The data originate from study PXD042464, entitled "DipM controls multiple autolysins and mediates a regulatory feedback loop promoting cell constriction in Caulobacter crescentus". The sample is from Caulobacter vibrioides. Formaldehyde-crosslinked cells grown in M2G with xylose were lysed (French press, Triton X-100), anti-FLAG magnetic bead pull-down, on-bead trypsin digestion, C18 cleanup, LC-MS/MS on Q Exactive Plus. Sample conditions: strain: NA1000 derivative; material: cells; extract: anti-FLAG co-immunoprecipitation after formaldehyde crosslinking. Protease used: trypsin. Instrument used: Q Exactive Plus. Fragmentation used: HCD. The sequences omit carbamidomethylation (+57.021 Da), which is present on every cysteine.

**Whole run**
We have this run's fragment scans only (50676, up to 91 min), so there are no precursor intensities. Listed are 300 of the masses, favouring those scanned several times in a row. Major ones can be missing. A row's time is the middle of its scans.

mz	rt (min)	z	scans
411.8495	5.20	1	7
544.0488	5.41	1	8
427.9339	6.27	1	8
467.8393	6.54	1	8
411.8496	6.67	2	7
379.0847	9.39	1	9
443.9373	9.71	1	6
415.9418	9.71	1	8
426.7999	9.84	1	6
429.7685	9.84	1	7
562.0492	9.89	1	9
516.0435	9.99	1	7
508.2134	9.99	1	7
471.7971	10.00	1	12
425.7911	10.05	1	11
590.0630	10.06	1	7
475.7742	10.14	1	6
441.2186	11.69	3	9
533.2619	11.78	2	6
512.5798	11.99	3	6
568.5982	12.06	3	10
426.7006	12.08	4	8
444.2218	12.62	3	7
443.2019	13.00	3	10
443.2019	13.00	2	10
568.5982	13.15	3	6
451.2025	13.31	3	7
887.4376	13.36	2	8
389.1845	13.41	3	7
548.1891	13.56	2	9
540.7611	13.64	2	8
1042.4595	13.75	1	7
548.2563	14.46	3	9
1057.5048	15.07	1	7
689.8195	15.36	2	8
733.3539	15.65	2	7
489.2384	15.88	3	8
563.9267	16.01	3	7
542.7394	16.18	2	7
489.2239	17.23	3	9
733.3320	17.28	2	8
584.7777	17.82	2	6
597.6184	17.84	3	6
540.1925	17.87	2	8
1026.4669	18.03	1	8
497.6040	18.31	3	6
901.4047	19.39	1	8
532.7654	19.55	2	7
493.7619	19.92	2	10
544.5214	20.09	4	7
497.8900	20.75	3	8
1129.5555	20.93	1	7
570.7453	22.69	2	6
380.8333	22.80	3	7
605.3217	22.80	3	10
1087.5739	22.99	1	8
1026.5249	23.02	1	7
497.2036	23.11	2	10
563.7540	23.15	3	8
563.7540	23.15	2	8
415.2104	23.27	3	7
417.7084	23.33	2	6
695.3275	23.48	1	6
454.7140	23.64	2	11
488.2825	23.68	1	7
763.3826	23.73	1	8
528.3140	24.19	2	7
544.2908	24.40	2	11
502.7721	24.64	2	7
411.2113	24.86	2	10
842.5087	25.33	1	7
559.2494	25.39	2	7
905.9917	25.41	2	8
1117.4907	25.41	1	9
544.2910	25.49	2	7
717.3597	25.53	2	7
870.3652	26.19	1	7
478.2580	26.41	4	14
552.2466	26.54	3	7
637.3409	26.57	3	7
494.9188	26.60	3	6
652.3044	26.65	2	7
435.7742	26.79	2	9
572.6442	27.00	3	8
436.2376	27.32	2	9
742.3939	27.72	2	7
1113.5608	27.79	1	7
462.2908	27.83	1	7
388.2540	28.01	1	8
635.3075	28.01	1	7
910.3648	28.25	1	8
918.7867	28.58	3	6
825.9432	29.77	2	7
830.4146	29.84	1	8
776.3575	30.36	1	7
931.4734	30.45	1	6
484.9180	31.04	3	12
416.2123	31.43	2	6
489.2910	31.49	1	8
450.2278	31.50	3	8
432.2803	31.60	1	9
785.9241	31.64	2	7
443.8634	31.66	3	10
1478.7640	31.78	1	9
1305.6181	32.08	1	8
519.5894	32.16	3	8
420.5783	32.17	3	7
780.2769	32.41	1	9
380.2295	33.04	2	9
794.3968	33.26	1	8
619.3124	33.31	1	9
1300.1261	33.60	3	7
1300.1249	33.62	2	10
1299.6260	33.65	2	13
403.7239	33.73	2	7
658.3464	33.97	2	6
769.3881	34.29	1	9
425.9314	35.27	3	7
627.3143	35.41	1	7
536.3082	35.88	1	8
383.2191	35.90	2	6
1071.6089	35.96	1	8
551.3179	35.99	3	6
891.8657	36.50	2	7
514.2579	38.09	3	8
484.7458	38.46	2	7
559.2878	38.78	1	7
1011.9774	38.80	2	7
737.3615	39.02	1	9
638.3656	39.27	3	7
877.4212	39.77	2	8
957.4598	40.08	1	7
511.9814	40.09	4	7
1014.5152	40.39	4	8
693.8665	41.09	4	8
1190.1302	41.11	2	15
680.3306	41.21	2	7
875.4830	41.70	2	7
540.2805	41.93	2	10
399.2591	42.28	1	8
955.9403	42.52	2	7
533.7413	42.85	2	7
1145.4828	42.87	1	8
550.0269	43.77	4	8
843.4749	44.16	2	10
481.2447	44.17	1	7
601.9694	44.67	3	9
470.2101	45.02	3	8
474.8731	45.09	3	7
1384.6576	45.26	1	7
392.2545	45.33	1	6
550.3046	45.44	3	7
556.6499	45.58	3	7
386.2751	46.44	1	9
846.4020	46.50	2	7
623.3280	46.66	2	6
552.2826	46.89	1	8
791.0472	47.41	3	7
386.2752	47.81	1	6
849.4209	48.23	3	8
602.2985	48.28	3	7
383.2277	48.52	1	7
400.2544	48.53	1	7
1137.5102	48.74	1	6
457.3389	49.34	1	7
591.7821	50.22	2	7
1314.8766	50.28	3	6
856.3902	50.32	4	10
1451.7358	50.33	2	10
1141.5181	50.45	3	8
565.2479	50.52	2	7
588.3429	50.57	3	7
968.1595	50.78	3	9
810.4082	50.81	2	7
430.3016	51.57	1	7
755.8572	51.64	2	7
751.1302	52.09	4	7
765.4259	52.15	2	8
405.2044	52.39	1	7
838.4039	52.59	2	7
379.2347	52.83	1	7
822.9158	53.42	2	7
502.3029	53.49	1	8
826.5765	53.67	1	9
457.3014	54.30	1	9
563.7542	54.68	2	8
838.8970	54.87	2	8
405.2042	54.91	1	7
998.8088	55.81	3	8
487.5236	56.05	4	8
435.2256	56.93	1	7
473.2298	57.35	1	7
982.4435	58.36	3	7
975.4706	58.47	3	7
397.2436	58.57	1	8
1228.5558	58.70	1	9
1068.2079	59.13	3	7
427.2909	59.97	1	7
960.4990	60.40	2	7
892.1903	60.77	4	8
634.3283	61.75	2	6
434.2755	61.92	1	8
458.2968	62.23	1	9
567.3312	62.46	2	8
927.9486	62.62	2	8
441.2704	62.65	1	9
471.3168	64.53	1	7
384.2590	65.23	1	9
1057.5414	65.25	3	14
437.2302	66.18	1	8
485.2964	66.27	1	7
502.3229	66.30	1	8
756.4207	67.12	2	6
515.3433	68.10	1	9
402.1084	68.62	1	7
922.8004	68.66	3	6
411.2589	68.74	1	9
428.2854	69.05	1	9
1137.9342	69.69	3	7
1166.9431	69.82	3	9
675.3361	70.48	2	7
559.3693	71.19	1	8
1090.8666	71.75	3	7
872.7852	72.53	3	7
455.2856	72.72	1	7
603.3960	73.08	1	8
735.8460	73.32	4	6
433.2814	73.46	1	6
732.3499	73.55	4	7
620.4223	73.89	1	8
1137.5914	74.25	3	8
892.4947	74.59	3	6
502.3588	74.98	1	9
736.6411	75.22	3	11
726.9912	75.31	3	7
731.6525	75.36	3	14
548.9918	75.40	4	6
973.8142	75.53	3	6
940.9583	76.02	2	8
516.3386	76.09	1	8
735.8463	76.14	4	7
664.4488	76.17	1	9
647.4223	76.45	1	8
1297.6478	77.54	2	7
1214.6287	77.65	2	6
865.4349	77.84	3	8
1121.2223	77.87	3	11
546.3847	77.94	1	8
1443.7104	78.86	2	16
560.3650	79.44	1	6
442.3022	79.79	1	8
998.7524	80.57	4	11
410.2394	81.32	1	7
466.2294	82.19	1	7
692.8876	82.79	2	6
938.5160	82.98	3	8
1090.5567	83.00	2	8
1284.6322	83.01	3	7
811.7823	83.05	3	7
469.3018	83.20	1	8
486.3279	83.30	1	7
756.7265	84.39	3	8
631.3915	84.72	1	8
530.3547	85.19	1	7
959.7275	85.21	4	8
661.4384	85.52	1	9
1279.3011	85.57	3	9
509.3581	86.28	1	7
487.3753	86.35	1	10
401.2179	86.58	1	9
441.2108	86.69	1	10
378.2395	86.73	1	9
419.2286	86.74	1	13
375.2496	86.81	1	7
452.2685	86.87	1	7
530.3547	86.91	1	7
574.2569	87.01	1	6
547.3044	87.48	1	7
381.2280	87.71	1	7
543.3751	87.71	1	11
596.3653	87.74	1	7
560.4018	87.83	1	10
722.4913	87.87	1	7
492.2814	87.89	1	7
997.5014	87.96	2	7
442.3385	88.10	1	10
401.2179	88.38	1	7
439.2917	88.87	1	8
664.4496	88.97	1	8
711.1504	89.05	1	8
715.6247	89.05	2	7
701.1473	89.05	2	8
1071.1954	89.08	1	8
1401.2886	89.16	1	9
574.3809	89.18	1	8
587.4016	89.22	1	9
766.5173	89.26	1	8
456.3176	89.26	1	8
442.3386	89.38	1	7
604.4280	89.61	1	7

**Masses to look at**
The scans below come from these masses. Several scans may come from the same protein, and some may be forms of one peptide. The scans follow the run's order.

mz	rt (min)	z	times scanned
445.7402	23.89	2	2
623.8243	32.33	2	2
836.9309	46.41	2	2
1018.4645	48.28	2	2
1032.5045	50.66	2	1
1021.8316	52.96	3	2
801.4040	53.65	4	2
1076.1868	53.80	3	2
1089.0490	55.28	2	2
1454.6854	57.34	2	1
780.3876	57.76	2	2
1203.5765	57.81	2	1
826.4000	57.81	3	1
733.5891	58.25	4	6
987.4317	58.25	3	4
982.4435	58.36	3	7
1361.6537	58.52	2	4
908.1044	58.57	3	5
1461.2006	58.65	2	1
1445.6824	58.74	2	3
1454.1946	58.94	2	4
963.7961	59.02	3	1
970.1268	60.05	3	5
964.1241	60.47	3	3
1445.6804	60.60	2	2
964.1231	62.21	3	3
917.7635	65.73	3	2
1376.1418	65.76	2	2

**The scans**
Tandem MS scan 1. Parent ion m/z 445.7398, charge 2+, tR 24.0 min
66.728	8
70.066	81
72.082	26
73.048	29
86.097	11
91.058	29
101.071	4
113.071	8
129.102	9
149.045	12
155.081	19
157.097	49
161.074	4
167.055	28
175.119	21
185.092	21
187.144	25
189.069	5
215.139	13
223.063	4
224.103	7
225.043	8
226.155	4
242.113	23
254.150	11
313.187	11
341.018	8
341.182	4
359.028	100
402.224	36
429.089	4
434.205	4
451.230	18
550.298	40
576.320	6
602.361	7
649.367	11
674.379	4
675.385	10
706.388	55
Labelled peaks: 70.066 is Imm-P, 706.388 is y6, 157.097 is a2, 550.298 is y4, 402.224 is y7++, 72.082 is Imm-V, 242.113 is b3, 185.092 is b2, 175.119 is y1, 155.081 is internal PG, 451.230 is y3, 649.367 is y5, 254.150 is internal PGV, 313.187 is a4, 224.103 is b3-H2O, 341.182 is b4, 434.205 is y3-NH3
Candidate: SPGVVFER, secure, 99%
Protein: Soluble lytic murein transglycosylase SdpA (sdpA, A0A0H3C7P1)

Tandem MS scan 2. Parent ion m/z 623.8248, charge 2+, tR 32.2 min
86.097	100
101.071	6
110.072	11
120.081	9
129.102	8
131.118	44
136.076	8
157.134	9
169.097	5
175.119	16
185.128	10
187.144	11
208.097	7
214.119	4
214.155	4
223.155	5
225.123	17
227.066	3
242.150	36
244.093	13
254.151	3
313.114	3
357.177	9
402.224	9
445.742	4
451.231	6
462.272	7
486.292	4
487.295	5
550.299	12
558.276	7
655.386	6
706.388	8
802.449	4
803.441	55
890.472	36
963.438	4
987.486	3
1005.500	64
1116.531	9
Against scan 1, this peptide measures about 356.17 Da heavier. Recurring here: that scan's y1, y3, y4, y6 and y7++.
Labelled peaks: 86.097 is Imm-L/I, 1005.500 is y9, 803.441 is y7, 242.150 is b2, 890.472 is y8, 225.123 is b2-NH3, 175.119 is y1, 244.093 is internal QD, 550.299 is y4, 120.081 is Imm-F, 357.177 is b3, 402.224 is y7++, 1116.531 is y10-NH3, 706.388 is y6, 558.276 is y10-H2O++, 451.231 is y3, 101.071 is Imm-Q, 445.742 is y8++, 214.155 is a2, 254.151 is internal PGV, 987.486 is y9-H2O
Candidate: LQDSPGVVFER, secure, 99%
Protein: Soluble lytic murein transglycosylase SdpA (sdpA, A0A0H3C7P1)

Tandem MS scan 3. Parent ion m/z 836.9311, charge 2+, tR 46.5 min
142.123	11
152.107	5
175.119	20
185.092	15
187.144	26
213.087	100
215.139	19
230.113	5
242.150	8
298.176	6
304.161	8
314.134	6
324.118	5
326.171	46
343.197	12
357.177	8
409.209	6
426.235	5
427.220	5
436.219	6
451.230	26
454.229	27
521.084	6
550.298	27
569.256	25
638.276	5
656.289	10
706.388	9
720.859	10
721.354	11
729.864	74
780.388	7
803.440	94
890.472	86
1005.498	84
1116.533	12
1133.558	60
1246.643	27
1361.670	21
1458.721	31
Relative to scan 2, this peptide measures about 426.21 Da heavier. The peaks in common include scan 2's y1, y3, y4, y6, y7, y8 and y9.
Labelled peaks: 213.087 is internal PD, 803.440 is y7, 890.472 is y8, 1005.498 is y9, 729.864 is y13++, 1133.558 is y10, 326.171 is internal PDL, 1458.721 is y13, 454.229 is internal PDLQ, 1246.643 is y11, 550.298 is y4, 451.230 is y3, 187.144 is a2, 569.256 is internal PDLQD, 1361.670 is y12, 175.119 is y1, 215.139 is b2, 185.092 is internal SP, 1116.533 is y10-NH3, 721.354 is y13-NH3++, 720.859 is y13-H2O++, 656.289 is internal PDLQDS, 706.388 is y6, 357.177 is internal DLQ, 304.161 is y2, 242.150 is internal LQ, 780.388 is y14++, 409.209 is b4-H2O, 314.134 is internal TPD, 427.220 is b4
Candidate: LTPDLQDSPGVVFER, secure, 99%
Protein: Soluble lytic murein transglycosylase SdpA (sdpA, A0A0H3C7P1)

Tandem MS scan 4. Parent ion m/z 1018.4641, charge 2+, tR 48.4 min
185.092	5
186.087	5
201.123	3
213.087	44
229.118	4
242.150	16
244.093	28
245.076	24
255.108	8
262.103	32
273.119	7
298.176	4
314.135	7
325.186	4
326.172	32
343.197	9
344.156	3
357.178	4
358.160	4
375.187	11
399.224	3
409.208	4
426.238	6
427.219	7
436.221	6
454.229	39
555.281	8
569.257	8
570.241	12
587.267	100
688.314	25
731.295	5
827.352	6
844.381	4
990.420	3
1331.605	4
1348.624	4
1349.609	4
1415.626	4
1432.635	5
Labelled peaks: 587.267 is y5, 213.087 is internal PD, 454.229 is internal PDLQ, 326.172 is internal PDL, 262.103 is y2, 244.093 is y2-H2O, 688.314 is y6, 245.076 is y2-NH3, 242.150 is internal LQ, 570.241 is y5-NH3, 375.187 is y3, 255.108 is b3-H2O, 569.257 is y5-H2O, 427.219 is internal LTPD, 314.135 is internal TPD, 273.119 is b3, 426.238 is internal NLTP, 827.352 is b9-NH3, 186.087 is b2, 185.092 is internal PD-CO, 1432.635 is b14-NH3, 731.295 is b8, 229.118 is internal DL, 358.160 is y3-NH3, 1348.624 is b13, 844.381 is b9, 357.178 is y3-H2O, 344.156 is b4, 990.420 is b10-NH3, 201.123 is internal DL-CO
Candidate: ANSASANDLYNNLTPDLQD, secure, 99%
Protein: Soluble lytic murein transglycosylase SdpA (sdpA, A0A0H3C7P1)

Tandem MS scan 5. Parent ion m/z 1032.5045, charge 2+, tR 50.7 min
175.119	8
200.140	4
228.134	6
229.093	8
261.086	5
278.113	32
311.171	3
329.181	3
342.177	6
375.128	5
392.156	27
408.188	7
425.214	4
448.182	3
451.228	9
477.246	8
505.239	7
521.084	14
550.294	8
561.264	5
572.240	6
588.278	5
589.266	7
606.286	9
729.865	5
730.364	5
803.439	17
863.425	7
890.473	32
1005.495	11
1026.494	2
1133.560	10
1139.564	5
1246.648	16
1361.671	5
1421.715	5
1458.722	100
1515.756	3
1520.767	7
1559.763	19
Compared with scan 3, the neutral mass is about 391.15 Da heavier. The peaks in common include that scan's y7, y8, y9, y10, y11, y12, y13 and y13++. Moved by the same mass: scan 3's b2 to 606.286 (b5 here).
Labelled peaks: 1458.722 is y13, 890.473 is y8, 278.113 is b2, 392.156 is b3, 1559.763 is y14, 803.439 is y7, 1246.648 is y11, 1005.495 is y9, 1133.560 is y10, 451.228 is y3, 606.286 is b5, 550.294 is y4, 477.246 is a4, 229.093 is internal NN, 175.119 is y1, 589.266 is b5-NH3, 505.239 is b4, 342.177 is internal NNL, 228.134 is internal NL, 588.278 is b5-H2O, 730.364 is y13++ 13C, 375.128 is b3-NH3, 261.086 is b2-NH3, 1361.671 is y12, 729.865 is y13++, 200.140 is internal NL-CO, 329.181 is internal NLT, 311.171 is internal NLT-H2O
Candidate: YNNLTPDLQDSPGVVFER, secure, 99%
Protein: Soluble lytic murein transglycosylase SdpA (sdpA, A0A0H3C7P1)

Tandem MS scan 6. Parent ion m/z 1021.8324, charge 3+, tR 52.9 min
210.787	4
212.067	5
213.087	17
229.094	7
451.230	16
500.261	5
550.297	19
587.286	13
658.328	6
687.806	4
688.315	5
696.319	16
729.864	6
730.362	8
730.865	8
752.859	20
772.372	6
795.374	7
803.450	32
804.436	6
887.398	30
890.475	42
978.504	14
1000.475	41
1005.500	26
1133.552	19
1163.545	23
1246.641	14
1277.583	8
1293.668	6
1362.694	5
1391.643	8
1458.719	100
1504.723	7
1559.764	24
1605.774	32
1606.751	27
Relative to scan 5, the neutral mass is about 999.48 Da heavier. The peaks in common include that scan's y7, y8, y9, y10, y11, y13, y13++ and y14. Moved by the same mass: scan 5's b2 to 1277.583 (b12 here), b3 to 1391.643 (b13 here), b4 to 1504.723 (b14 here), b5 to 1605.774 (b15 here).
Labelled peaks: 1458.719 is y13, 890.475 is y8, 1000.475 is b10, 1605.774 is b15, 803.450 is y7, 887.398 is b9, 1005.500 is y9, 1559.764 is y14, 1163.545 is b11, 752.859 is b14++, 1133.552 is y10, 550.297 is y4, 213.087 is internal PD, 696.319 is b13++, 451.230 is y3, 1246.641 is y11, 587.286 is b6, 730.865 is y13++ 13C2, 730.362 is y13++ 13C, 1391.643 is b13, 1277.583 is b12, 229.094 is internal NN, 1504.723 is b14, 729.864 is y13++, 772.372 is b8, 658.328 is b7, 500.261 is b5, 687.806 is b13-NH3++
Candidate: RANSASANDLYNNLTPDLQDSPGVVFER, secure, 99%
Protein: Soluble lytic murein transglycosylase SdpA (sdpA, A0A0H3C7P1)

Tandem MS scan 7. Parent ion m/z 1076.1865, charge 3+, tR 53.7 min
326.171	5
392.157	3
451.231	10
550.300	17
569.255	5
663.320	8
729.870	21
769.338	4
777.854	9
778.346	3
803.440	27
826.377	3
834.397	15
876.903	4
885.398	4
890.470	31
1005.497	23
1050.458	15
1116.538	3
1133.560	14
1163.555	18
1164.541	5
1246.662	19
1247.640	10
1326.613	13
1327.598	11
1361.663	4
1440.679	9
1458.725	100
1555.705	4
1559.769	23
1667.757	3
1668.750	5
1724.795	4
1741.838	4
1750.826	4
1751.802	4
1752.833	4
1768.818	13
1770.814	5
Against scan 6, the neutral mass is about 163.06 Da heavier. Shared peaks include scan 6's y7, y8, y9, y10, y11, y13, y13++ and y14. Moved by the same mass, divided by the ion's charge: that scan's b5 to 663.320 (b6 here), b9 to 1050.458 (b10 here), b10 to 1163.555 (b11 here), b11 to 1326.613 (b12 here), b13++ to 777.854 (b14++ here).
Labelled peaks: 1458.725 is y13, 890.470 is y8, 803.440 is y7, 1559.769 is y14, 1005.497 is y9, 729.870 is y13++, 1246.662 is y11, 1163.555 is b11, 550.300 is y4, 1050.458 is b10, 834.397 is b15++, 1133.560 is y10, 1768.818 is b16, 1326.613 is b12, 451.231 is y3, 1440.679 is b13, 777.854 is b14++, 663.320 is b6, 569.255 is internal PDLQD, 326.171 is internal PDL, 1668.750 is b15 13C, 1361.663 is y12, 769.338 is b14-NH3++, 1750.826 is b16-H2O, 1751.802 is b16-NH3, 1667.757 is b15, 1116.538 is y10-NH3, 392.157 is internal YNN
Candidate: YRANSASANDLYNNLTPDLQDSPGVVFER, secure, 99%
Protein: Soluble lytic murein transglycosylase SdpA (sdpA, A0A0H3C7P1)

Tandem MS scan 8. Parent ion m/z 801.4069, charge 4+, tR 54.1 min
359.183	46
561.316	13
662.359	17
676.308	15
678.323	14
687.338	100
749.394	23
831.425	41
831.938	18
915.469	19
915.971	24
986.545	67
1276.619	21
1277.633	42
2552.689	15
Labelled peaks: 687.338 is y12++, 986.545 is b9, 359.183 is y2-H2O, 831.425 is b15++, 915.971 is b17++ 13C, 749.394 is y6, 1276.619 is y11, 915.469 is b17++, 662.359 is y5, 676.308 is internal PM(ox)VANF, 678.323 is y12-H2O++, 561.316 is y4
Candidate: RKGMDTLALPM(ox)VANFPAPPTEEASTAIW(ox)R, outside chance, 35%
Protein: Soluble lytic murein transglycosylase SdpA (sdpA, A0A0H3C7P1), if the peptide is right

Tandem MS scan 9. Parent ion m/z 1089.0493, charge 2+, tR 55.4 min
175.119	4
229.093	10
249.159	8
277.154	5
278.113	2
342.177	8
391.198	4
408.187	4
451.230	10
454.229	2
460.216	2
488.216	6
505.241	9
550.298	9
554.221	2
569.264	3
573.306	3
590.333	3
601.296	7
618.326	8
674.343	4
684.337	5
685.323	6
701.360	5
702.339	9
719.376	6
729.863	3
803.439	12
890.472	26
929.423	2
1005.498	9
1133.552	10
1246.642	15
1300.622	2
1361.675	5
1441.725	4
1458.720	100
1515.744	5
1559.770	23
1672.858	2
Compared with scan 5, this peptide measures about 113.09 Da heavier. Recurring here: scan 5's y8, y9, y10, y11, y12, y13, y13++ and y14. Moved by the same mass: that scan's b2 to 391.198 (b3 here), b3 to 505.241 (b4 here), b4 to 618.326 (b5 here), b5 to 719.376 (b6 here).
Labelled peaks: 1458.720 is y13, 890.472 is y8, 1559.770 is y14, 1246.642 is y11, 803.439 is y7, 229.093 is internal NN, 1133.552 is y10, 451.230 is y3, 1005.498 is y9, 702.339 is b6-NH3, 550.298 is y4, 505.241 is b4, 249.159 is a2, 618.326 is b5, 342.177 is internal NNL, 601.296 is b5-NH3, 488.216 is b4-NH3, 719.376 is b6, 701.360 is b6-H2O, 277.154 is b2, 1361.675 is y12, 175.119 is y1, 391.198 is b3, 590.333 is a5, 729.863 is y13++, 278.113 is internal YN, 1672.858 is y15, 454.229 is internal PDLQ
Candidate: LYNNLTPDLQDSPGVVFER, secure, 99%
Protein: Soluble lytic murein transglycosylase SdpA (sdpA, A0A0H3C7P1)

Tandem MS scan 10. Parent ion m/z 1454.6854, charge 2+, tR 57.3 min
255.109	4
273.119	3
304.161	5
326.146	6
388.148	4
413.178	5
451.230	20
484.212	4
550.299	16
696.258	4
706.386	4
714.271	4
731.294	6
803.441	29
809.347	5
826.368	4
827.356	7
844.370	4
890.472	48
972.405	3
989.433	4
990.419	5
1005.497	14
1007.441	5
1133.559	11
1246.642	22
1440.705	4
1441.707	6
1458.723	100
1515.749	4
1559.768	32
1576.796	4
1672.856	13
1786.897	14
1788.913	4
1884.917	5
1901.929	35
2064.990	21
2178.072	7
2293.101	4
Relative to scan 6, the neutral mass is about 155.12 Da lighter. The peaks in common include that scan's y4, y7, y8, y9, y10, y11, y13 and y14.
Labelled peaks: 1458.723 is y13, 890.472 is y8, 1901.929 is y17, 1559.768 is y14, 803.441 is y7, 1246.642 is y11, 2064.990 is y18, 451.230 is y3, 550.299 is y4, 1005.497 is y9, 1786.897 is y16, 1672.856 is y15, 1133.559 is y10, 827.356 is b9-NH3, 2178.072 is y19, 731.294 is b8, 326.146 is b4-H2O, 1441.707 is y13-NH3, 304.161 is y2, 990.419 is b10-NH3, 413.178 is b5-H2O, 1007.441 is b10, 255.109 is b3-H2O, 2293.101 is y20, 714.271 is b8-NH3, 1440.705 is y13-H2O, 388.148 is internal SAND, 484.212 is b6-H2O, 826.368 is b9-H2O, 989.433 is b10-H2O, 706.386 is y6, 273.119 is b3
Candidate: ANSASANDLYN(deam)NLTPDLQDSPGVVFER, probable, 90% or ANSASANDLYNN(deam)LTPDLQDSPGVVFER, outside chance, 10%
Same sequence; the site is what is uncertain.
Protein: Soluble lytic murein transglycosylase SdpA (sdpA, A0A0H3C7P1)

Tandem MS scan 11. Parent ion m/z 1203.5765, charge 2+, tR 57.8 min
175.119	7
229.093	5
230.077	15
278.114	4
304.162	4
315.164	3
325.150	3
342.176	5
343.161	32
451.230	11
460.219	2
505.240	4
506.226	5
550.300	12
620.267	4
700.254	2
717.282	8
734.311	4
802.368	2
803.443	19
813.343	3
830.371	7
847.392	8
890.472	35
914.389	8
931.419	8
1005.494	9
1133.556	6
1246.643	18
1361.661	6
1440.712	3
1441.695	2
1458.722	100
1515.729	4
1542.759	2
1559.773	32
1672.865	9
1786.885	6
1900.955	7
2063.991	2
Relative to scan 9, this peptide measures about 229.05 Da heavier. The peaks in common include that scan's y8, y9, y10, y11, y12, y13, y14 and y15. Moved by the same mass: scan 9's b3 to 620.267 (b5 here), b4 to 734.311 (b6 here), b5 to 847.392 (b7 here).
Labelled peaks: 1458.722 is y13, 890.472 is y8, 343.161 is b3, 1559.773 is y14, 803.443 is y7, 1246.643 is y11, 230.077 is b2, 550.300 is y4, 451.230 is y3, 1672.865 is y15, 1005.494 is y9, 847.392 is b7, 717.282 is b6-NH3, 931.419 is b8-NH3, 830.371 is b7-NH3, 175.119 is y1, 1900.955 is y17, 1786.885 is y16, 1133.556 is y10, 1361.661 is y12, 229.093 is internal NN, 342.176 is internal NNL, 506.226 is b4, 304.162 is y2, 620.267 is b5, 734.311 is b6, 278.114 is internal YN, 505.240 is internal LYNN, 1440.712 is y13-H2O, 325.150 is b3-H2O, 315.164 is a3, 2063.991 is y18, 1441.695 is y13-NH3, 1542.759 is y14-NH3
Candidate: NDLYNNLTPDLQDSPGVVFER, probable, 90%
Protein: Soluble lytic murein transglycosylase SdpA (sdpA, A0A0H3C7P1)

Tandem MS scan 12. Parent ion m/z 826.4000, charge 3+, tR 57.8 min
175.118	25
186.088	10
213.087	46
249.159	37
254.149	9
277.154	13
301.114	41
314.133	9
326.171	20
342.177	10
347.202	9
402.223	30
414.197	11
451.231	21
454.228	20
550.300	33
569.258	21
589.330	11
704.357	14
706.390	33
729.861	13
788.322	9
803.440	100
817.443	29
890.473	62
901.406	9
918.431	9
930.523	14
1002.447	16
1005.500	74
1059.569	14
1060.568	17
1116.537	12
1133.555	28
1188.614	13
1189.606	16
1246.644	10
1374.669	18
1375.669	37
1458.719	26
Compared with scan 11, the neutral mass is about 71.04 Da heavier. Shared peaks include scan 11's y3, y4, y7, y8, y9, y10, y11 and y13. Moved by the same mass: scan 11's b2 to 301.114 (b3 here), b3 to 414.197 (b4 here), b7 to 918.431 (b8 here).
Labelled peaks: 803.440 is y7, 1005.500 is y9, 890.473 is y8, 213.087 is internal PD, 301.114 is b3, 249.159 is internal LY-CO, 706.390 is y6, 550.300 is y4, 402.223 is y7++, 1133.555 is y10, 1458.719 is y13, 175.118 is y1, 451.231 is y3, 569.258 is internal PDLQD, 454.228 is internal PDLQ, 326.171 is internal PDL, 1002.447 is b9-NH3, 277.154 is internal LY, 729.861 is y13++, 1116.537 is b10, 414.197 is b4, 1246.644 is y11, 342.177 is internal NNL, 186.088 is b2, 918.431 is b8, 254.149 is internal PGV, 901.406 is b8-NH3, 314.133 is internal TPD, 788.322 is b7-NH3
Candidate: ANDLYNNLTPDLQDSPGVVFER, secure, 99%
Protein: Soluble lytic murein transglycosylase SdpA (sdpA, A0A0H3C7P1)

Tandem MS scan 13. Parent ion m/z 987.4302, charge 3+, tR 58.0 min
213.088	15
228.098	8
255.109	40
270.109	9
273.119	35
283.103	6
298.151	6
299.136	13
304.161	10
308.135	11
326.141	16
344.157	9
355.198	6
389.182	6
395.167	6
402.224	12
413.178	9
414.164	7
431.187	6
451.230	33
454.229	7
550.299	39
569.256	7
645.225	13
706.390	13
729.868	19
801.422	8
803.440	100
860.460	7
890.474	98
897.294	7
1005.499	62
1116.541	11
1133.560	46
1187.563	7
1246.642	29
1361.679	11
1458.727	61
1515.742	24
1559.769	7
Against scan 10, this peptide measures about 51.91 Da heavier. Recurring here: that scan's y6, y7, y8, y9, y10, y11, y13 and y14.
Labelled peaks: 803.440 is y7, 890.474 is y8, 1005.499 is y9, 1458.727 is y13, 1133.560 is y10, 255.109 is b3-H2O, 550.299 is y4, 273.119 is b3, 451.230 is y3, 1246.642 is y11, 729.868 is y13++, 213.088 is internal PD, 706.390 is y6, 402.224 is y7++, 1361.679 is y12, 1116.541 is y10-NH3, 304.161 is y2, 344.157 is b4, 413.178 is b5-H2O, 569.256 is internal PDLQD, 454.229 is internal PDLQ, 897.294 is b9, 1559.769 is y14, 414.164 is b5-NH3, 431.187 is b5
Candidate: ANSASANDLYNNLTPDLQDSPGVVFER, carrying an iron(III) ion in place of three protons (+52.911 Da) at an undetermined site, probable, 90%
Protein: Soluble lytic murein transglycosylase SdpA (sdpA, A0A0H3C7P1)

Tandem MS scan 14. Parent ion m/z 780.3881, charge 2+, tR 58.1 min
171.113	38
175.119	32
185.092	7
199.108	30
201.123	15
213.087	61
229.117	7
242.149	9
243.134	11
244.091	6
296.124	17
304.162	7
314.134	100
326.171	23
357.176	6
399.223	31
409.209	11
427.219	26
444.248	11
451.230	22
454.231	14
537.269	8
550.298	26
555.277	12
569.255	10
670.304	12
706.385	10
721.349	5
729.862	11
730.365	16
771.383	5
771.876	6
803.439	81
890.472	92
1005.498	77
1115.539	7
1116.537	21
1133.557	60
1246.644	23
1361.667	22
Relative to scan 3, the neutral mass is about 113.09 Da lighter. Recurring here: that scan's y6, y7, y8, y9, y10, y11, y12 and y13++. Shifted by that mass: that scan's b4 to 314.134 (b3 here).
Labelled peaks: 314.134 is b3, 890.472 is y8, 803.439 is y7, 1005.498 is y9, 213.087 is internal PD, 1133.557 is y10, 171.113 is a2, 175.119 is y1, 399.223 is a4, 199.108 is b2, 427.219 is b4, 550.298 is y4, 1246.644 is y11, 326.171 is internal PDL, 451.230 is y3, 1361.667 is y12, 1116.537 is y10-NH3, 296.124 is b3-H2O, 730.365 is y13++ 13C, 201.123 is internal DL-CO, 454.231 is internal PDLQ, 670.304 is b6, 555.277 is b5, 729.862 is y13++, 409.209 is b4-H2O, 706.385 is y6, 569.255 is internal PDLQD, 242.149 is internal LQ, 537.269 is b5-H2O, 304.162 is y2, 185.092 is internal SP, 1115.539 is y10-H2O, 229.117 is internal DL, 244.091 is internal QD, 357.176 is internal DLQ, 771.876 is parent-NH3++, 721.349 is y13-NH3++, 771.383 is parent-H2O++
Candidate: TPDLQDSPGVVFER, secure, 99%
Protein: Soluble lytic murein transglycosylase SdpA (sdpA, A0A0H3C7P1)

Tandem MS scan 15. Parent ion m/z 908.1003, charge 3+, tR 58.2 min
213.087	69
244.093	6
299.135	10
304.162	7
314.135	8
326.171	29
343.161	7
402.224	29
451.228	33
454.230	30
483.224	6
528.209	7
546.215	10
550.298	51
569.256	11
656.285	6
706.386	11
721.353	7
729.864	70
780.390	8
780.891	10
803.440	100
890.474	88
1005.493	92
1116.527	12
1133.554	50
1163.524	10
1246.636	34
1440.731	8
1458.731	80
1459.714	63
Compared with scan 12, this peptide measures about 245.10 Da heavier. The peaks in common include scan 12's y7, y7++, y8, y9, y10, y11, y13 and y13++. Shifted by that mass: scan 12's b3 to 546.215 (b6 here), b8 to 1163.524 (b11 here).
Labelled peaks: 803.440 is y7, 1005.493 is y9, 890.474 is y8, 1458.731 is y13, 729.864 is y13++, 213.087 is internal PD, 550.298 is y4, 1133.554 is y10, 1246.636 is y11, 451.228 is y3, 454.230 is internal PDLQ, 326.171 is internal PDL, 402.224 is y7++, 1116.527 is y10-NH3, 569.256 is internal PDLQD, 706.386 is y6, 1163.524 is b11, 299.135 is b4-H2O, 780.891 is y14++ 13C, 546.215 is b6, 1440.731 is y13-H2O, 314.135 is internal TPD, 780.390 is y14++, 721.353 is y13-NH3++, 343.161 is internal NDL, 304.162 is y2, 528.209 is b6-H2O, 656.285 is internal PDLQDS, 244.093 is internal QD
Candidate: SASANDLYNNLTPDLQDSPGVVFER, secure, 99%
Protein: Soluble lytic murein transglycosylase SdpA (sdpA, A0A0H3C7P1)

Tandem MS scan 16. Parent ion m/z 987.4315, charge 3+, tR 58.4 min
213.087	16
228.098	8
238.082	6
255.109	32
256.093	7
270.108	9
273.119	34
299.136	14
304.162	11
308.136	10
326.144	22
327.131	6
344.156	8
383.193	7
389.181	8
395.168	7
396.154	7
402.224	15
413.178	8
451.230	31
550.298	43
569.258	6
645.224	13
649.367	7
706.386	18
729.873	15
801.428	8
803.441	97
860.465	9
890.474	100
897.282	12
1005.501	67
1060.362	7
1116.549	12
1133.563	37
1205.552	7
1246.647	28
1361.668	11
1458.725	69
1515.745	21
The same precursor as scan 13 and at about the same time. Shared peaks include scan 13's y7, y7++, y8, y9, y10, y11, y12 and y13.
Labelled peaks: 890.474 is y8, 803.441 is y7, 1458.725 is y13, 1005.501 is y9, 550.298 is y4, 1133.563 is y10, 273.119 is b3, 255.109 is b3-H2O, 451.230 is y3, 1246.647 is y11, 326.144 is b4-H2O, 706.386 is y6, 213.087 is internal PD, 402.224 is y7++, 1361.668 is y12, 304.162 is y2, 413.178 is b5-H2O, 344.156 is b4, 649.367 is y5, 256.093 is b3-NH3, 1060.362 is b10, 569.258 is internal PDLQD, 327.131 is b4-NH3
Candidate: ANSASANDLYNNLTPDLQDSPGVVFER + an iron(III) ion in place of three protons (+52.911 Da) (site open), probable, 90%
Protein: Soluble lytic murein transglycosylase SdpA (sdpA, A0A0H3C7P1)

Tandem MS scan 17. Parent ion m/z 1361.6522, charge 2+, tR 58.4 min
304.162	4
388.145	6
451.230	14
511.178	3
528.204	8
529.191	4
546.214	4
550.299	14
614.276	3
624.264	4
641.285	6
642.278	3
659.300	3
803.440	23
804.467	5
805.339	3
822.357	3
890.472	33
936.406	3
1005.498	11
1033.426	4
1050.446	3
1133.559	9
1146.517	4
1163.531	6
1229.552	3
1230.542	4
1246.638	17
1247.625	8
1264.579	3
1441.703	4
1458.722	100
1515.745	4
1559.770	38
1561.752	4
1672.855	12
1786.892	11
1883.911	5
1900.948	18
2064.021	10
Same neutral mass as scan 15, in a different charge state and at about the same time. Shared peaks include scan 15's y3, y4, y7, y8, y9, y10, y11 and y13.
Labelled peaks: 1458.722 is y13, 1559.770 is y14, 890.472 is y8, 803.440 is y7, 1900.948 is y17, 1246.638 is y11, 451.230 is y3, 550.299 is y4, 1672.855 is y15, 1786.892 is y16, 1005.498 is y9, 1133.559 is y10, 528.204 is b6-H2O, 641.285 is b7-H2O, 1163.531 is b11, 388.145 is internal SAND, 1883.911 is y17-NH3, 304.162 is y2, 529.191 is b6-NH3, 1033.426 is b10-NH3, 1441.703 is y13-NH3, 546.214 is b6, 659.300 is b7, 642.278 is b7-NH3, 805.339 is b8-NH3, 1264.579 is b12, 822.357 is b8, 1050.446 is b10, 936.406 is b9
Candidate: SASANDLYNNLTPDLQDSPGVVFER, secure, 99%
Protein: Soluble lytic murein transglycosylase SdpA (sdpA, A0A0H3C7P1)

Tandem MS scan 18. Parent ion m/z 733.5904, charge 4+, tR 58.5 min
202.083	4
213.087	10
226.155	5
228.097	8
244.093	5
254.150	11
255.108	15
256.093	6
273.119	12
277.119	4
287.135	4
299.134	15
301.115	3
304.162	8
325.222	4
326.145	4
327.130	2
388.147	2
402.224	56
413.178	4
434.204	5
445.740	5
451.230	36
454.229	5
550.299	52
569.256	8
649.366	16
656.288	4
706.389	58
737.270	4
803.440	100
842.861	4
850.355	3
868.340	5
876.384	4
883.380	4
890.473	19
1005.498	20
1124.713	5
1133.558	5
Labelled peaks: 803.440 is y7, 706.389 is y6, 402.224 is y7++, 550.299 is y4, 451.230 is y3, 1005.498 is y9, 890.473 is y8, 649.366 is y5, 255.108 is b3-H2O, 273.119 is b3, 254.150 is internal PGV, 213.087 is internal PD, 304.162 is y2, 569.256 is internal PDLQD, 256.093 is b3-NH3, 244.093 is internal QD, 868.340 is b9, 454.229 is internal PDLQ, 1133.558 is y10, 445.740 is y8++, 434.204 is y3-NH3, 326.145 is b4-H2O, 413.178 is b5-H2O, 287.135 is y2-NH3, 202.083 is internal NS, 656.288 is internal PDLQDS, 277.119 is internal FE, 327.130 is b4-NH3
Candidate: ANSASANDLYNNLTPDLQDSPGVVFER, carrying an aluminium ion in place of three protons (+23.958 Da) at an undetermined site, uncertain, 40%
Protein: Soluble lytic murein transglycosylase SdpA (sdpA, A0A0H3C7P1), if the peptide is right

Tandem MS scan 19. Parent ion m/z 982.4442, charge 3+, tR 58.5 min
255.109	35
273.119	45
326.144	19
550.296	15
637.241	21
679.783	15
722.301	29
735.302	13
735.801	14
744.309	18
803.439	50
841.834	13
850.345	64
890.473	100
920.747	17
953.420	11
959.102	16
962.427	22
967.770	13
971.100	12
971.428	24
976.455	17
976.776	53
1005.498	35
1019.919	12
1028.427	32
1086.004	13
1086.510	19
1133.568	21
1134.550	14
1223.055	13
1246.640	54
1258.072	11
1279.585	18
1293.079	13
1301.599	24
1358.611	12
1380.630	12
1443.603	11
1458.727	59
Labelled peaks: 890.473 is y8, 1458.727 is y13, 1246.640 is y11, 976.776 is parent-NH3+++, 803.439 is y7, 273.119 is b3, 255.109 is b3-H2O, 1005.498 is y9, 1301.599 is y23++, 1133.568 is y10, 326.144 is b4-H2O, 920.747 is y25+++, 550.296 is y4, 1293.079 is y23-NH3++, 1380.630 is y25++, 1258.072 is y22++
Candidate: ANSASANDLYNNLTPDLQDSPGVVFER + a calcium ion in place of two protons (+37.947 Da) (site open), uncertain, 40%
Protein: Soluble lytic murein transglycosylase SdpA (sdpA, A0A0H3C7P1), if the peptide is right

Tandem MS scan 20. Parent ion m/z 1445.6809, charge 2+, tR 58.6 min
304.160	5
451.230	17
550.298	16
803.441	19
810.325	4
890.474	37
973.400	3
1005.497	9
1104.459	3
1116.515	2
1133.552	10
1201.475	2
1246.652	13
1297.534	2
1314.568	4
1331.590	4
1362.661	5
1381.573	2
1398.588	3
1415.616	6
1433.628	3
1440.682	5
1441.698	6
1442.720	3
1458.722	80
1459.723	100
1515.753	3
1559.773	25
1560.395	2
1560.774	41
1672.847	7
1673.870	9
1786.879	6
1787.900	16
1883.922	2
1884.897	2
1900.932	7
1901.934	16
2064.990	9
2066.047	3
Labelled peaks: 1459.723 is y13 13C, 1458.722 is y13, 1560.774 is y14 13C, 890.474 is y8, 1559.773 is y14, 803.441 is y7, 451.230 is y3, 550.298 is y4, 1246.652 is y11, 1133.552 is y10, 1005.497 is y9, 1672.847 is y15, 1900.932 is y17, 1786.879 is y16, 1415.616 is b14-NH3, 1441.698 is y13-NH3, 304.160 is y2, 1314.568 is b13-NH3, 1331.590 is b13, 810.325 is b9-NH3, 1104.459 is b11, 973.400 is b10-NH3, 1883.922 is y17-NH3, 1201.475 is b12-NH3, 1116.515 is y10-NH3
Candidate: ANSASAN(-nh3)DLYNNLTPDLQDSPGVVFER, outside chance, 35% or AN(-nh3)SASANDLYNNLTPDLQDSPGVVFER, outside chance, 35%
Same sequence; the site is what is uncertain.
Protein: Soluble lytic murein transglycosylase SdpA (sdpA, A0A0H3C7P1), if the peptide is right

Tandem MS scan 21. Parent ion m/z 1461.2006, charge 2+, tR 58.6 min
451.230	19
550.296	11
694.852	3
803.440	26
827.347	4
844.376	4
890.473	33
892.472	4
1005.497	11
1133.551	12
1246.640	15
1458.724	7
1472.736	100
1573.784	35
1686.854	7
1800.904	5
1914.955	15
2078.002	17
Labelled peaks: none
Candidate: none found

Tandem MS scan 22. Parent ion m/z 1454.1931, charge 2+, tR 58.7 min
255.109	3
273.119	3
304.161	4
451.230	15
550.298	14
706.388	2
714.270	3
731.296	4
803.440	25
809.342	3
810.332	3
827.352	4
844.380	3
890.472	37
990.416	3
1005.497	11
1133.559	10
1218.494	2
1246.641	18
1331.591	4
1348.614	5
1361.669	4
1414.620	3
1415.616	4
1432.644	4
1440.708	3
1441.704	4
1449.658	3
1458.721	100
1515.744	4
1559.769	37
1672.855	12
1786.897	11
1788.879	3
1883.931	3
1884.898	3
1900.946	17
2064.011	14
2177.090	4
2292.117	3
Compared with scan 10, the neutral mass is about 0.98 Da lighter. The peaks in common include scan 10's y8, y9, y10, y11, y13, y14, y15 and y16. Moved by the same mass: scan 10's y17 to 1900.946, y18 to 2064.011, y19 to 2177.090, y20 to 2292.117.
Labelled peaks: 1458.721 is y13, 890.472 is y8, 1559.769 is y14, 803.440 is y7, 1246.641 is y11, 1900.946 is y17, 451.230 is y3, 550.298 is y4, 2064.011 is y18, 1672.855 is y15, 1786.897 is y16, 1005.497 is y9, 1133.559 is y10, 1348.614 is b13, 1361.669 is y12, 1432.644 is b14-NH3, 2177.090 is y19, 304.161 is y2, 731.296 is b8, 827.352 is b9-NH3, 1331.591 is b13-NH3, 1441.704 is y13-NH3, 1440.708 is y13-H2O, 990.416 is b10-NH3, 273.119 is b3, 714.270 is b8-NH3, 844.380 is b9, 2292.117 is y20, 255.109 is b3-H2O, 1449.658 is b14, 706.388 is y6, 1218.494 is b12-NH3
Candidate: ANSASANDLYNNLTPDLQDSPGVVFER, secure, 99%
Protein: Soluble lytic murein transglycosylase SdpA (sdpA, A0A0H3C7P1)

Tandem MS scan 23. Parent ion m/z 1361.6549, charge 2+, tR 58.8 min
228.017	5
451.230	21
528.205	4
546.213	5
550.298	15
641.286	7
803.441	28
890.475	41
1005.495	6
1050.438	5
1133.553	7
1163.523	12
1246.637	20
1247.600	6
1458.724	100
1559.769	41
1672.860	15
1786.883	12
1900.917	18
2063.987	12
The same precursor as scan 17 and at about the same time. The peaks in common include that scan's y9, y10, y11, y13, y14, y15, y16 and y17.
Labelled peaks: 1458.724 is y13, 1559.769 is y14, 890.475 is y8, 803.441 is y7, 451.230 is y3, 1246.637 is y11, 1900.917 is y17, 550.298 is y4, 1672.860 is y15, 1786.883 is y16, 2063.987 is y18, 1163.523 is b11, 1133.553 is y10, 641.286 is b7-H2O, 1005.495 is y9, 546.213 is b6, 1050.438 is b10, 528.205 is b6-H2O
Candidate: SASANDLYNNLTPDLQDSPGVVFER, secure, 99%
Protein: Soluble lytic murein transglycosylase SdpA (sdpA, A0A0H3C7P1)

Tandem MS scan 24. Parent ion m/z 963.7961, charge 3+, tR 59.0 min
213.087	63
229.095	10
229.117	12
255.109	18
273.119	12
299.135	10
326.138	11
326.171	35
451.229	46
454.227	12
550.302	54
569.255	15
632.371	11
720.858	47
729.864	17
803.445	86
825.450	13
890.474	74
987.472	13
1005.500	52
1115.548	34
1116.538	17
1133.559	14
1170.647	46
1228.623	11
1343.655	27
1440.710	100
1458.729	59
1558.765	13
Labelled peaks: none
Candidate: no peptide assigned

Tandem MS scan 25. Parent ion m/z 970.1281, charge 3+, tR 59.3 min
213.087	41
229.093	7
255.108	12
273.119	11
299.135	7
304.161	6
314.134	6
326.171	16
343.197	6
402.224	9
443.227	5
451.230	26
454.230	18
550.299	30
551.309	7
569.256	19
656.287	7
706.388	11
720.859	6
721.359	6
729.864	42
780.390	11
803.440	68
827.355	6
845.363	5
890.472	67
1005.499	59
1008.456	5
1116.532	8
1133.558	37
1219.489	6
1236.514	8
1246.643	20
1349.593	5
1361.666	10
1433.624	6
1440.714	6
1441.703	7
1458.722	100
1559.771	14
Same neutral mass as scan 10, in a different charge state, but 2 min later. A modification may sit on another residue here, which would move the fragments between the two sites. Shared peaks include that scan's y6, y7, y8, y9, y10, y11, y13 and y14.
Labelled peaks: 1458.722 is y13, 803.440 is y7, 890.472 is y8, 1005.499 is y9, 729.864 is y13++, 213.087 is internal PD, 1133.558 is y10, 550.299 is y4, 451.230 is y3, 1246.643 is y11, 569.256 is internal PDLQD, 454.230 is internal PDLQ, 326.171 is internal PDL, 1559.771 is y14, 255.108 is b3-H2O, 780.390 is y14++, 273.119 is b3, 706.388 is y6, 1361.666 is y12, 402.224 is y7++, 1236.514 is b12, 1116.532 is y10-NH3, 1441.703 is y13-NH3, 656.287 is internal PDLQDS, 229.093 is internal NN, 314.134 is internal TPD, 304.161 is y2, 1219.489 is b12-NH3, 721.359 is y13-H2O++ 13C, 1433.624 is b14-NH3, 827.355 is b9-H2O, 720.859 is y13-H2O++, 1440.714 is y13-H2O, 845.363 is b9, 1349.593 is b13, 443.227 is internal NNLT
Candidate: ANSASAN(deam)DLYNNLTPDLQDSPGVVFER, probable, 85%
Protein: Soluble lytic murein transglycosylase SdpA (sdpA, A0A0H3C7P1)

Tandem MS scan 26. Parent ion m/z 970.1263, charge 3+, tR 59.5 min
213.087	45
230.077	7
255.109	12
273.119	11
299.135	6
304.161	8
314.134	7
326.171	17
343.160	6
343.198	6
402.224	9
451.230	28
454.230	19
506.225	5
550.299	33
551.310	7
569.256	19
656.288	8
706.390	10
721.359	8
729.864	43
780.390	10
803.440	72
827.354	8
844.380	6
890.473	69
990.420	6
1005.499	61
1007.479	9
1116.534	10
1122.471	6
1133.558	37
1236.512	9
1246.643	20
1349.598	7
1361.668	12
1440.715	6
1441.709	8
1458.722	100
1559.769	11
Same neutral mass as scan 10, at another charge, but 2 min later. Shared peaks include that scan's y6, y7, y8, y9, y10, y11, y13 and y14.
Labelled peaks: 1458.722 is y13, 803.440 is y7, 890.473 is y8, 1005.499 is y9, 213.087 is internal PD, 729.864 is y13++, 1133.558 is y10, 550.299 is y4, 451.230 is y3, 1246.643 is y11, 569.256 is internal PDLQD, 454.230 is internal PDLQ, 326.171 is internal PDL, 255.109 is b3-H2O, 1361.668 is y12, 273.119 is b3, 1559.769 is y14, 706.390 is y6, 780.390 is y14++, 1116.534 is y10-NH3, 402.224 is y7++, 1236.512 is b12, 304.161 is y2, 656.288 is internal PDLQDS, 1441.709 is y13-H2O 13C, 827.354 is b9-NH3, 230.077 is internal ND, 1349.598 is b13, 314.134 is internal TPD, 1440.715 is y13-H2O, 343.160 is internal NDL, 990.420 is b10-NH3, 1122.471 is b11, 844.380 is b9, 506.225 is internal NDLY
Candidate: ANSASANDLYN(deam)NLTPDLQDSPGVVFER, favoured, 70% or ANSASAN(deam)DLYNNLTPDLQDSPGVVFER, outside chance, 15% or ANSASANDLYNN(deam)LTPDLQDSPGVVFER, outside chance, 10%
Same sequence; the site is what is uncertain.
Protein: Soluble lytic murein transglycosylase SdpA (sdpA, A0A0H3C7P1)

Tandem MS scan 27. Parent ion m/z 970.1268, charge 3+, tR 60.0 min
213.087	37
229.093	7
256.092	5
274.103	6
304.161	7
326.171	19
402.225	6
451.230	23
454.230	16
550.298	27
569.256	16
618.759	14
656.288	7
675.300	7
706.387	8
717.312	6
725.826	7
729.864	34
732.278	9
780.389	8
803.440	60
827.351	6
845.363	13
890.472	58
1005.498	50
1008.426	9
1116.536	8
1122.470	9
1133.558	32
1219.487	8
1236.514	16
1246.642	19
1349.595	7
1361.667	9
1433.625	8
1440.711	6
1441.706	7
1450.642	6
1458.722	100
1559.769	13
The same neutral mass as scan 10, in a different charge state, but 3 min later. A modification may sit on another residue here, which would move the fragments between the two sites. Shared peaks include scan 10's y6, y7, y8, y9, y10, y11, y13 and y14.
Labelled peaks: 1458.722 is y13, 803.440 is y7, 890.472 is y8, 1005.498 is y9, 213.087 is internal PD, 729.864 is y13++, 1133.558 is y10, 550.298 is y4, 451.230 is y3, 326.171 is internal PDL, 1246.642 is y11, 569.256 is internal PDLQD, 454.230 is internal PDLQ, 1236.514 is b12, 1559.769 is y14, 845.363 is b9, 1008.426 is b10, 1122.470 is b11, 732.278 is b8, 1361.667 is y12, 1433.625 is b14-NH3, 1219.487 is b12-NH3, 1116.536 is y10-NH3, 780.389 is y14++, 706.387 is y6, 656.288 is internal PDLQDS, 229.093 is internal NN, 1441.706 is y13-NH3, 1349.595 is b13, 304.161 is y2, 402.225 is y7++, 827.351 is b9-H2O, 274.103 is b3, 1450.642 is b14, 1440.711 is y13-H2O, 256.092 is b3-H2O
Candidate: AN(deam)SASANDLYNNLTPDLQDSPGVVFER, probable, 95%
Protein: Soluble lytic murein transglycosylase SdpA (sdpA, A0A0H3C7P1)

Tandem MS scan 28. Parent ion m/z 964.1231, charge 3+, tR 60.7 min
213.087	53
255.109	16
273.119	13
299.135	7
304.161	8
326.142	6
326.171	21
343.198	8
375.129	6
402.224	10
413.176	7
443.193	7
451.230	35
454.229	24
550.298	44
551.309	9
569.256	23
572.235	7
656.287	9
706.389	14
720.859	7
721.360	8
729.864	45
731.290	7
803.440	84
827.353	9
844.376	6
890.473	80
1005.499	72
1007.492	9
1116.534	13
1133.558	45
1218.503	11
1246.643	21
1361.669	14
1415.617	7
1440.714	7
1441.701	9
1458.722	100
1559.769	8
Labelled peaks: none
Candidate: not identified

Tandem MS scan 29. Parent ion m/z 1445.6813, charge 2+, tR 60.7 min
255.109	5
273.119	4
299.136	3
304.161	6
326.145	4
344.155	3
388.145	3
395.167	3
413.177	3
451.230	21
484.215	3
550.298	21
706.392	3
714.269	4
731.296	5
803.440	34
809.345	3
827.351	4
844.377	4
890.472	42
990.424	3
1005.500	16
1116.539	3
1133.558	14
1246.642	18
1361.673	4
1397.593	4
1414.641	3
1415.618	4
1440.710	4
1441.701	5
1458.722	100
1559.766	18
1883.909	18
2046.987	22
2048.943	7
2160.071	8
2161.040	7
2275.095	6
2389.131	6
Labelled peaks: 1458.722 is y13, 890.472 is y8, 803.440 is y7, 2046.987 is y18, 550.298 is y4, 451.230 is y3, 1883.909 is y17, 1559.766 is y14, 1246.642 is y11, 1005.500 is y9, 1133.558 is y10, 2160.071 is y19, 2275.095 is y20, 304.161 is y2, 2389.131 is y21, 1441.701 is y13-NH3, 731.296 is b8, 255.109 is b3-H2O, 827.351 is b9-NH3, 1415.618 is b14-NH3, 1440.710 is y13-H2O, 326.145 is b4-H2O, 714.269 is b8-NH3, 273.119 is b3, 844.377 is b9, 1361.673 is y12, 413.177 is b5-H2O, 990.424 is b10-NH3, 484.215 is b6-H2O, 388.145 is internal SAND, 344.155 is b4, 1116.539 is y10-NH3, 706.392 is y6
Candidate: ANSASANDLYN(-nh3)NLTPDLQDSPGVVFER, outside chance, 35% or ANSASANDLYNN(-nh3)LTPDLQDSPGVVFER, outside chance, 35%
Same sequence; the site is what is uncertain.
Protein: Soluble lytic murein transglycosylase SdpA (sdpA, A0A0H3C7P1), if the peptide is right

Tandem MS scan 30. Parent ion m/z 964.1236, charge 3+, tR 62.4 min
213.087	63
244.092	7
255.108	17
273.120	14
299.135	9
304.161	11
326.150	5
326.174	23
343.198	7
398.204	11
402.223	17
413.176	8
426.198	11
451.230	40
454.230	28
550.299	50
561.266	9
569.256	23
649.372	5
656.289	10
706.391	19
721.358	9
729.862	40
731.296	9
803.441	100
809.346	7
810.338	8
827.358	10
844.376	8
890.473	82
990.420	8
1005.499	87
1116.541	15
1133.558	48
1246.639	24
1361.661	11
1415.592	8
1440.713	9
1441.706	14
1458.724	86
Labelled peaks: none
Candidate: unidentified

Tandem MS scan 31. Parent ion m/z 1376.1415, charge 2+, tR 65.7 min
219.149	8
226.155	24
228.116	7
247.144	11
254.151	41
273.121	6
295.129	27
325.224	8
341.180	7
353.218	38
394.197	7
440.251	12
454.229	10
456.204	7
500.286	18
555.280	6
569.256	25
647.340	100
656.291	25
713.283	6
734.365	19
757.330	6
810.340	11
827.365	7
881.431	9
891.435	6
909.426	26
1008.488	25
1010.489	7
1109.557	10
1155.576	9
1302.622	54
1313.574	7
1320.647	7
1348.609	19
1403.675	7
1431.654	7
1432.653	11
Compared with scan 22, the neutral mass is about 156.10 Da lighter. Recurring here: that scan's b3 and b13. Shifted by that mass: scan 22's y3 to 295.129 (y2 here), y4 to 394.197 (y3 here), y7 to 647.340 (y6 here), y8 to 734.365 (y7 here), y13 to 1302.622 (y12 here).
Labelled peaks: 647.340 is y6, 1302.622 is y12, 254.151 is internal PGV, 353.218 is internal PGVV, 295.129 is y2, 569.256 is internal PDLQD, 656.291 is internal PDLQDS, 1348.609 is b13, 734.365 is y7, 500.286 is internal PGVVF, 247.144 is internal VF, 1432.653 is b14-NH3, 454.229 is internal PDLQ, 219.149 is internal VF-CO, 1403.675 is y13, 394.197 is y3, 341.180 is internal SPGV, 827.365 is b9-NH3, 1431.654 is b14-H2O, 713.283 is b8-H2O, 273.121 is b3
Candidate: ANSASANDLYNNLTPDLQDSPGVVFE, probable, 90%
Protein: Soluble lytic murein transglycosylase SdpA (sdpA, A0A0H3C7P1)

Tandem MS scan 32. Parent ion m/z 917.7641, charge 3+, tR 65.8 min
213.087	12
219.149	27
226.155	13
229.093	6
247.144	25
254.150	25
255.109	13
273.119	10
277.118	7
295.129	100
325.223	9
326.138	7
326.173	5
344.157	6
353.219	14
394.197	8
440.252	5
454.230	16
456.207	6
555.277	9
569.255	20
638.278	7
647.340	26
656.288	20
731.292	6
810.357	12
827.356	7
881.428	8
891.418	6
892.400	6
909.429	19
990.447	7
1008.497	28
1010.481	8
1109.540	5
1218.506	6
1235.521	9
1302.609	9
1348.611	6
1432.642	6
Same neutral mass as scan 31, in a different charge state and at about the same time. Shared peaks include scan 31's b3, b13, y2, y3, y6 and y12.
Labelled peaks: 295.129 is y2, 219.149 is internal VF-CO, 647.340 is y6, 247.144 is internal VF, 254.150 is internal PGV, 569.255 is internal PDLQD, 656.288 is internal PDLQDS, 454.230 is internal PDLQ, 353.219 is internal PGVV, 255.109 is b3-H2O, 213.087 is internal PD, 273.119 is b3, 1235.521 is b12, 1302.609 is y12, 394.197 is y3, 277.118 is y2-H2O, 827.356 is b9-NH3, 1348.611 is b13, 229.093 is internal NN, 1218.506 is b12-NH3, 344.157 is b4, 731.292 is b8, 1432.642 is b14-NH3, 326.173 is internal PDL
Candidate: ANSASANDLYNNLTPDLQDSPGVVFE, probable, 90%
Protein: Soluble lytic murein transglycosylase SdpA (sdpA, A0A0H3C7P1)

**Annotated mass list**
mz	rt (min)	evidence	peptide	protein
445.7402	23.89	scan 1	SPGVVFER	sdpA
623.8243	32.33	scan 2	LQDSPGVVFER	sdpA
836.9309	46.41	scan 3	LTPDLQDSPGVVFER	sdpA
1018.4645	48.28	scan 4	ANSASANDLYNNLTPDLQD	sdpA
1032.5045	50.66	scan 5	YNNLTPDLQDSPGVVFER	sdpA
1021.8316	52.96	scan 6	RANSASANDLYNNLTPDLQDSPGVVFER	sdpA
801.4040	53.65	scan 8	RKGMDTLALPM(ox)VANFPAPPTEEASTAIW(ox)R (only a guess)	sdpA, if the peptide is right
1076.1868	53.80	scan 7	YRANSASANDLYNNLTPDLQDSPGVVFER	sdpA
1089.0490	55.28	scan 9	LYNNLTPDLQDSPGVVFER	sdpA
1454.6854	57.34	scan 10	ANSASANDLYN(deam)NLTPDLQDSPGVVFER (site uncertain)	sdpA
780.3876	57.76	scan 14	TPDLQDSPGVVFER	sdpA
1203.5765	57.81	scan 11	NDLYNNLTPDLQDSPGVVFER	sdpA
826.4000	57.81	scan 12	ANDLYNNLTPDLQDSPGVVFER	sdpA
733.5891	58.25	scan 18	ANSASANDLYNNLTPDLQDSPGVVFER + an aluminium ion in place of three protons (+23.958 Da) (site open) (only a guess)	sdpA, if the peptide is right
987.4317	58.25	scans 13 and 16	ANSASANDLYNNLTPDLQDSPGVVFER with an iron(III) ion in place of three protons (+52.911 Da) (unlocalised)	sdpA
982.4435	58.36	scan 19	ANSASANDLYNNLTPDLQDSPGVVFER, carrying a calcium ion in place of two protons (+37.947 Da) at an undetermined site (only a guess)	sdpA, if the peptide is right
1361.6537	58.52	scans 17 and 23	SASANDLYNNLTPDLQDSPGVVFER	sdpA
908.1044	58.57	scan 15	SASANDLYNNLTPDLQDSPGVVFER	sdpA
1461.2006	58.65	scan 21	unassigned	-
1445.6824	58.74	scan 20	ANSASAN(-nh3)DLYNNLTPDLQDSPGVVFER (only a guess)	sdpA, if the peptide is right
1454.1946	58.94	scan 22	ANSASANDLYNNLTPDLQDSPGVVFER	sdpA
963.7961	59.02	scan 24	unassigned	-
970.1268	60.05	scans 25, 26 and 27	AN(deam)SASANDLYNNLTPDLQDSPGVVFER	sdpA
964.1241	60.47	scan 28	unassigned	-
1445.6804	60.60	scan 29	ANSASANDLYN(-nh3)NLTPDLQDSPGVVFER (only a guess)	sdpA, if the peptide is right
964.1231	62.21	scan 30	unassigned	-
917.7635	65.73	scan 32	ANSASANDLYNNLTPDLQDSPGVVFE	sdpA
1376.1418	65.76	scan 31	ANSASANDLYNNLTPDLQDSPGVVFE	sdpA

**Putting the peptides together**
- Scans 1, 2, 3, 4, 5, 6, 7, 9, 10, 11, 12, 13, 14, 15, 16, 17, 22, 23, 25, 26, 27, 31 and 32: 14 peptides of Soluble lytic murein transglycosylase SdpA (sdpA, A0A0H3C7P1). These scans cover residues 243-271 of its 699 residues. Scans 8, 18, 19, 20 and 29 may belong here too.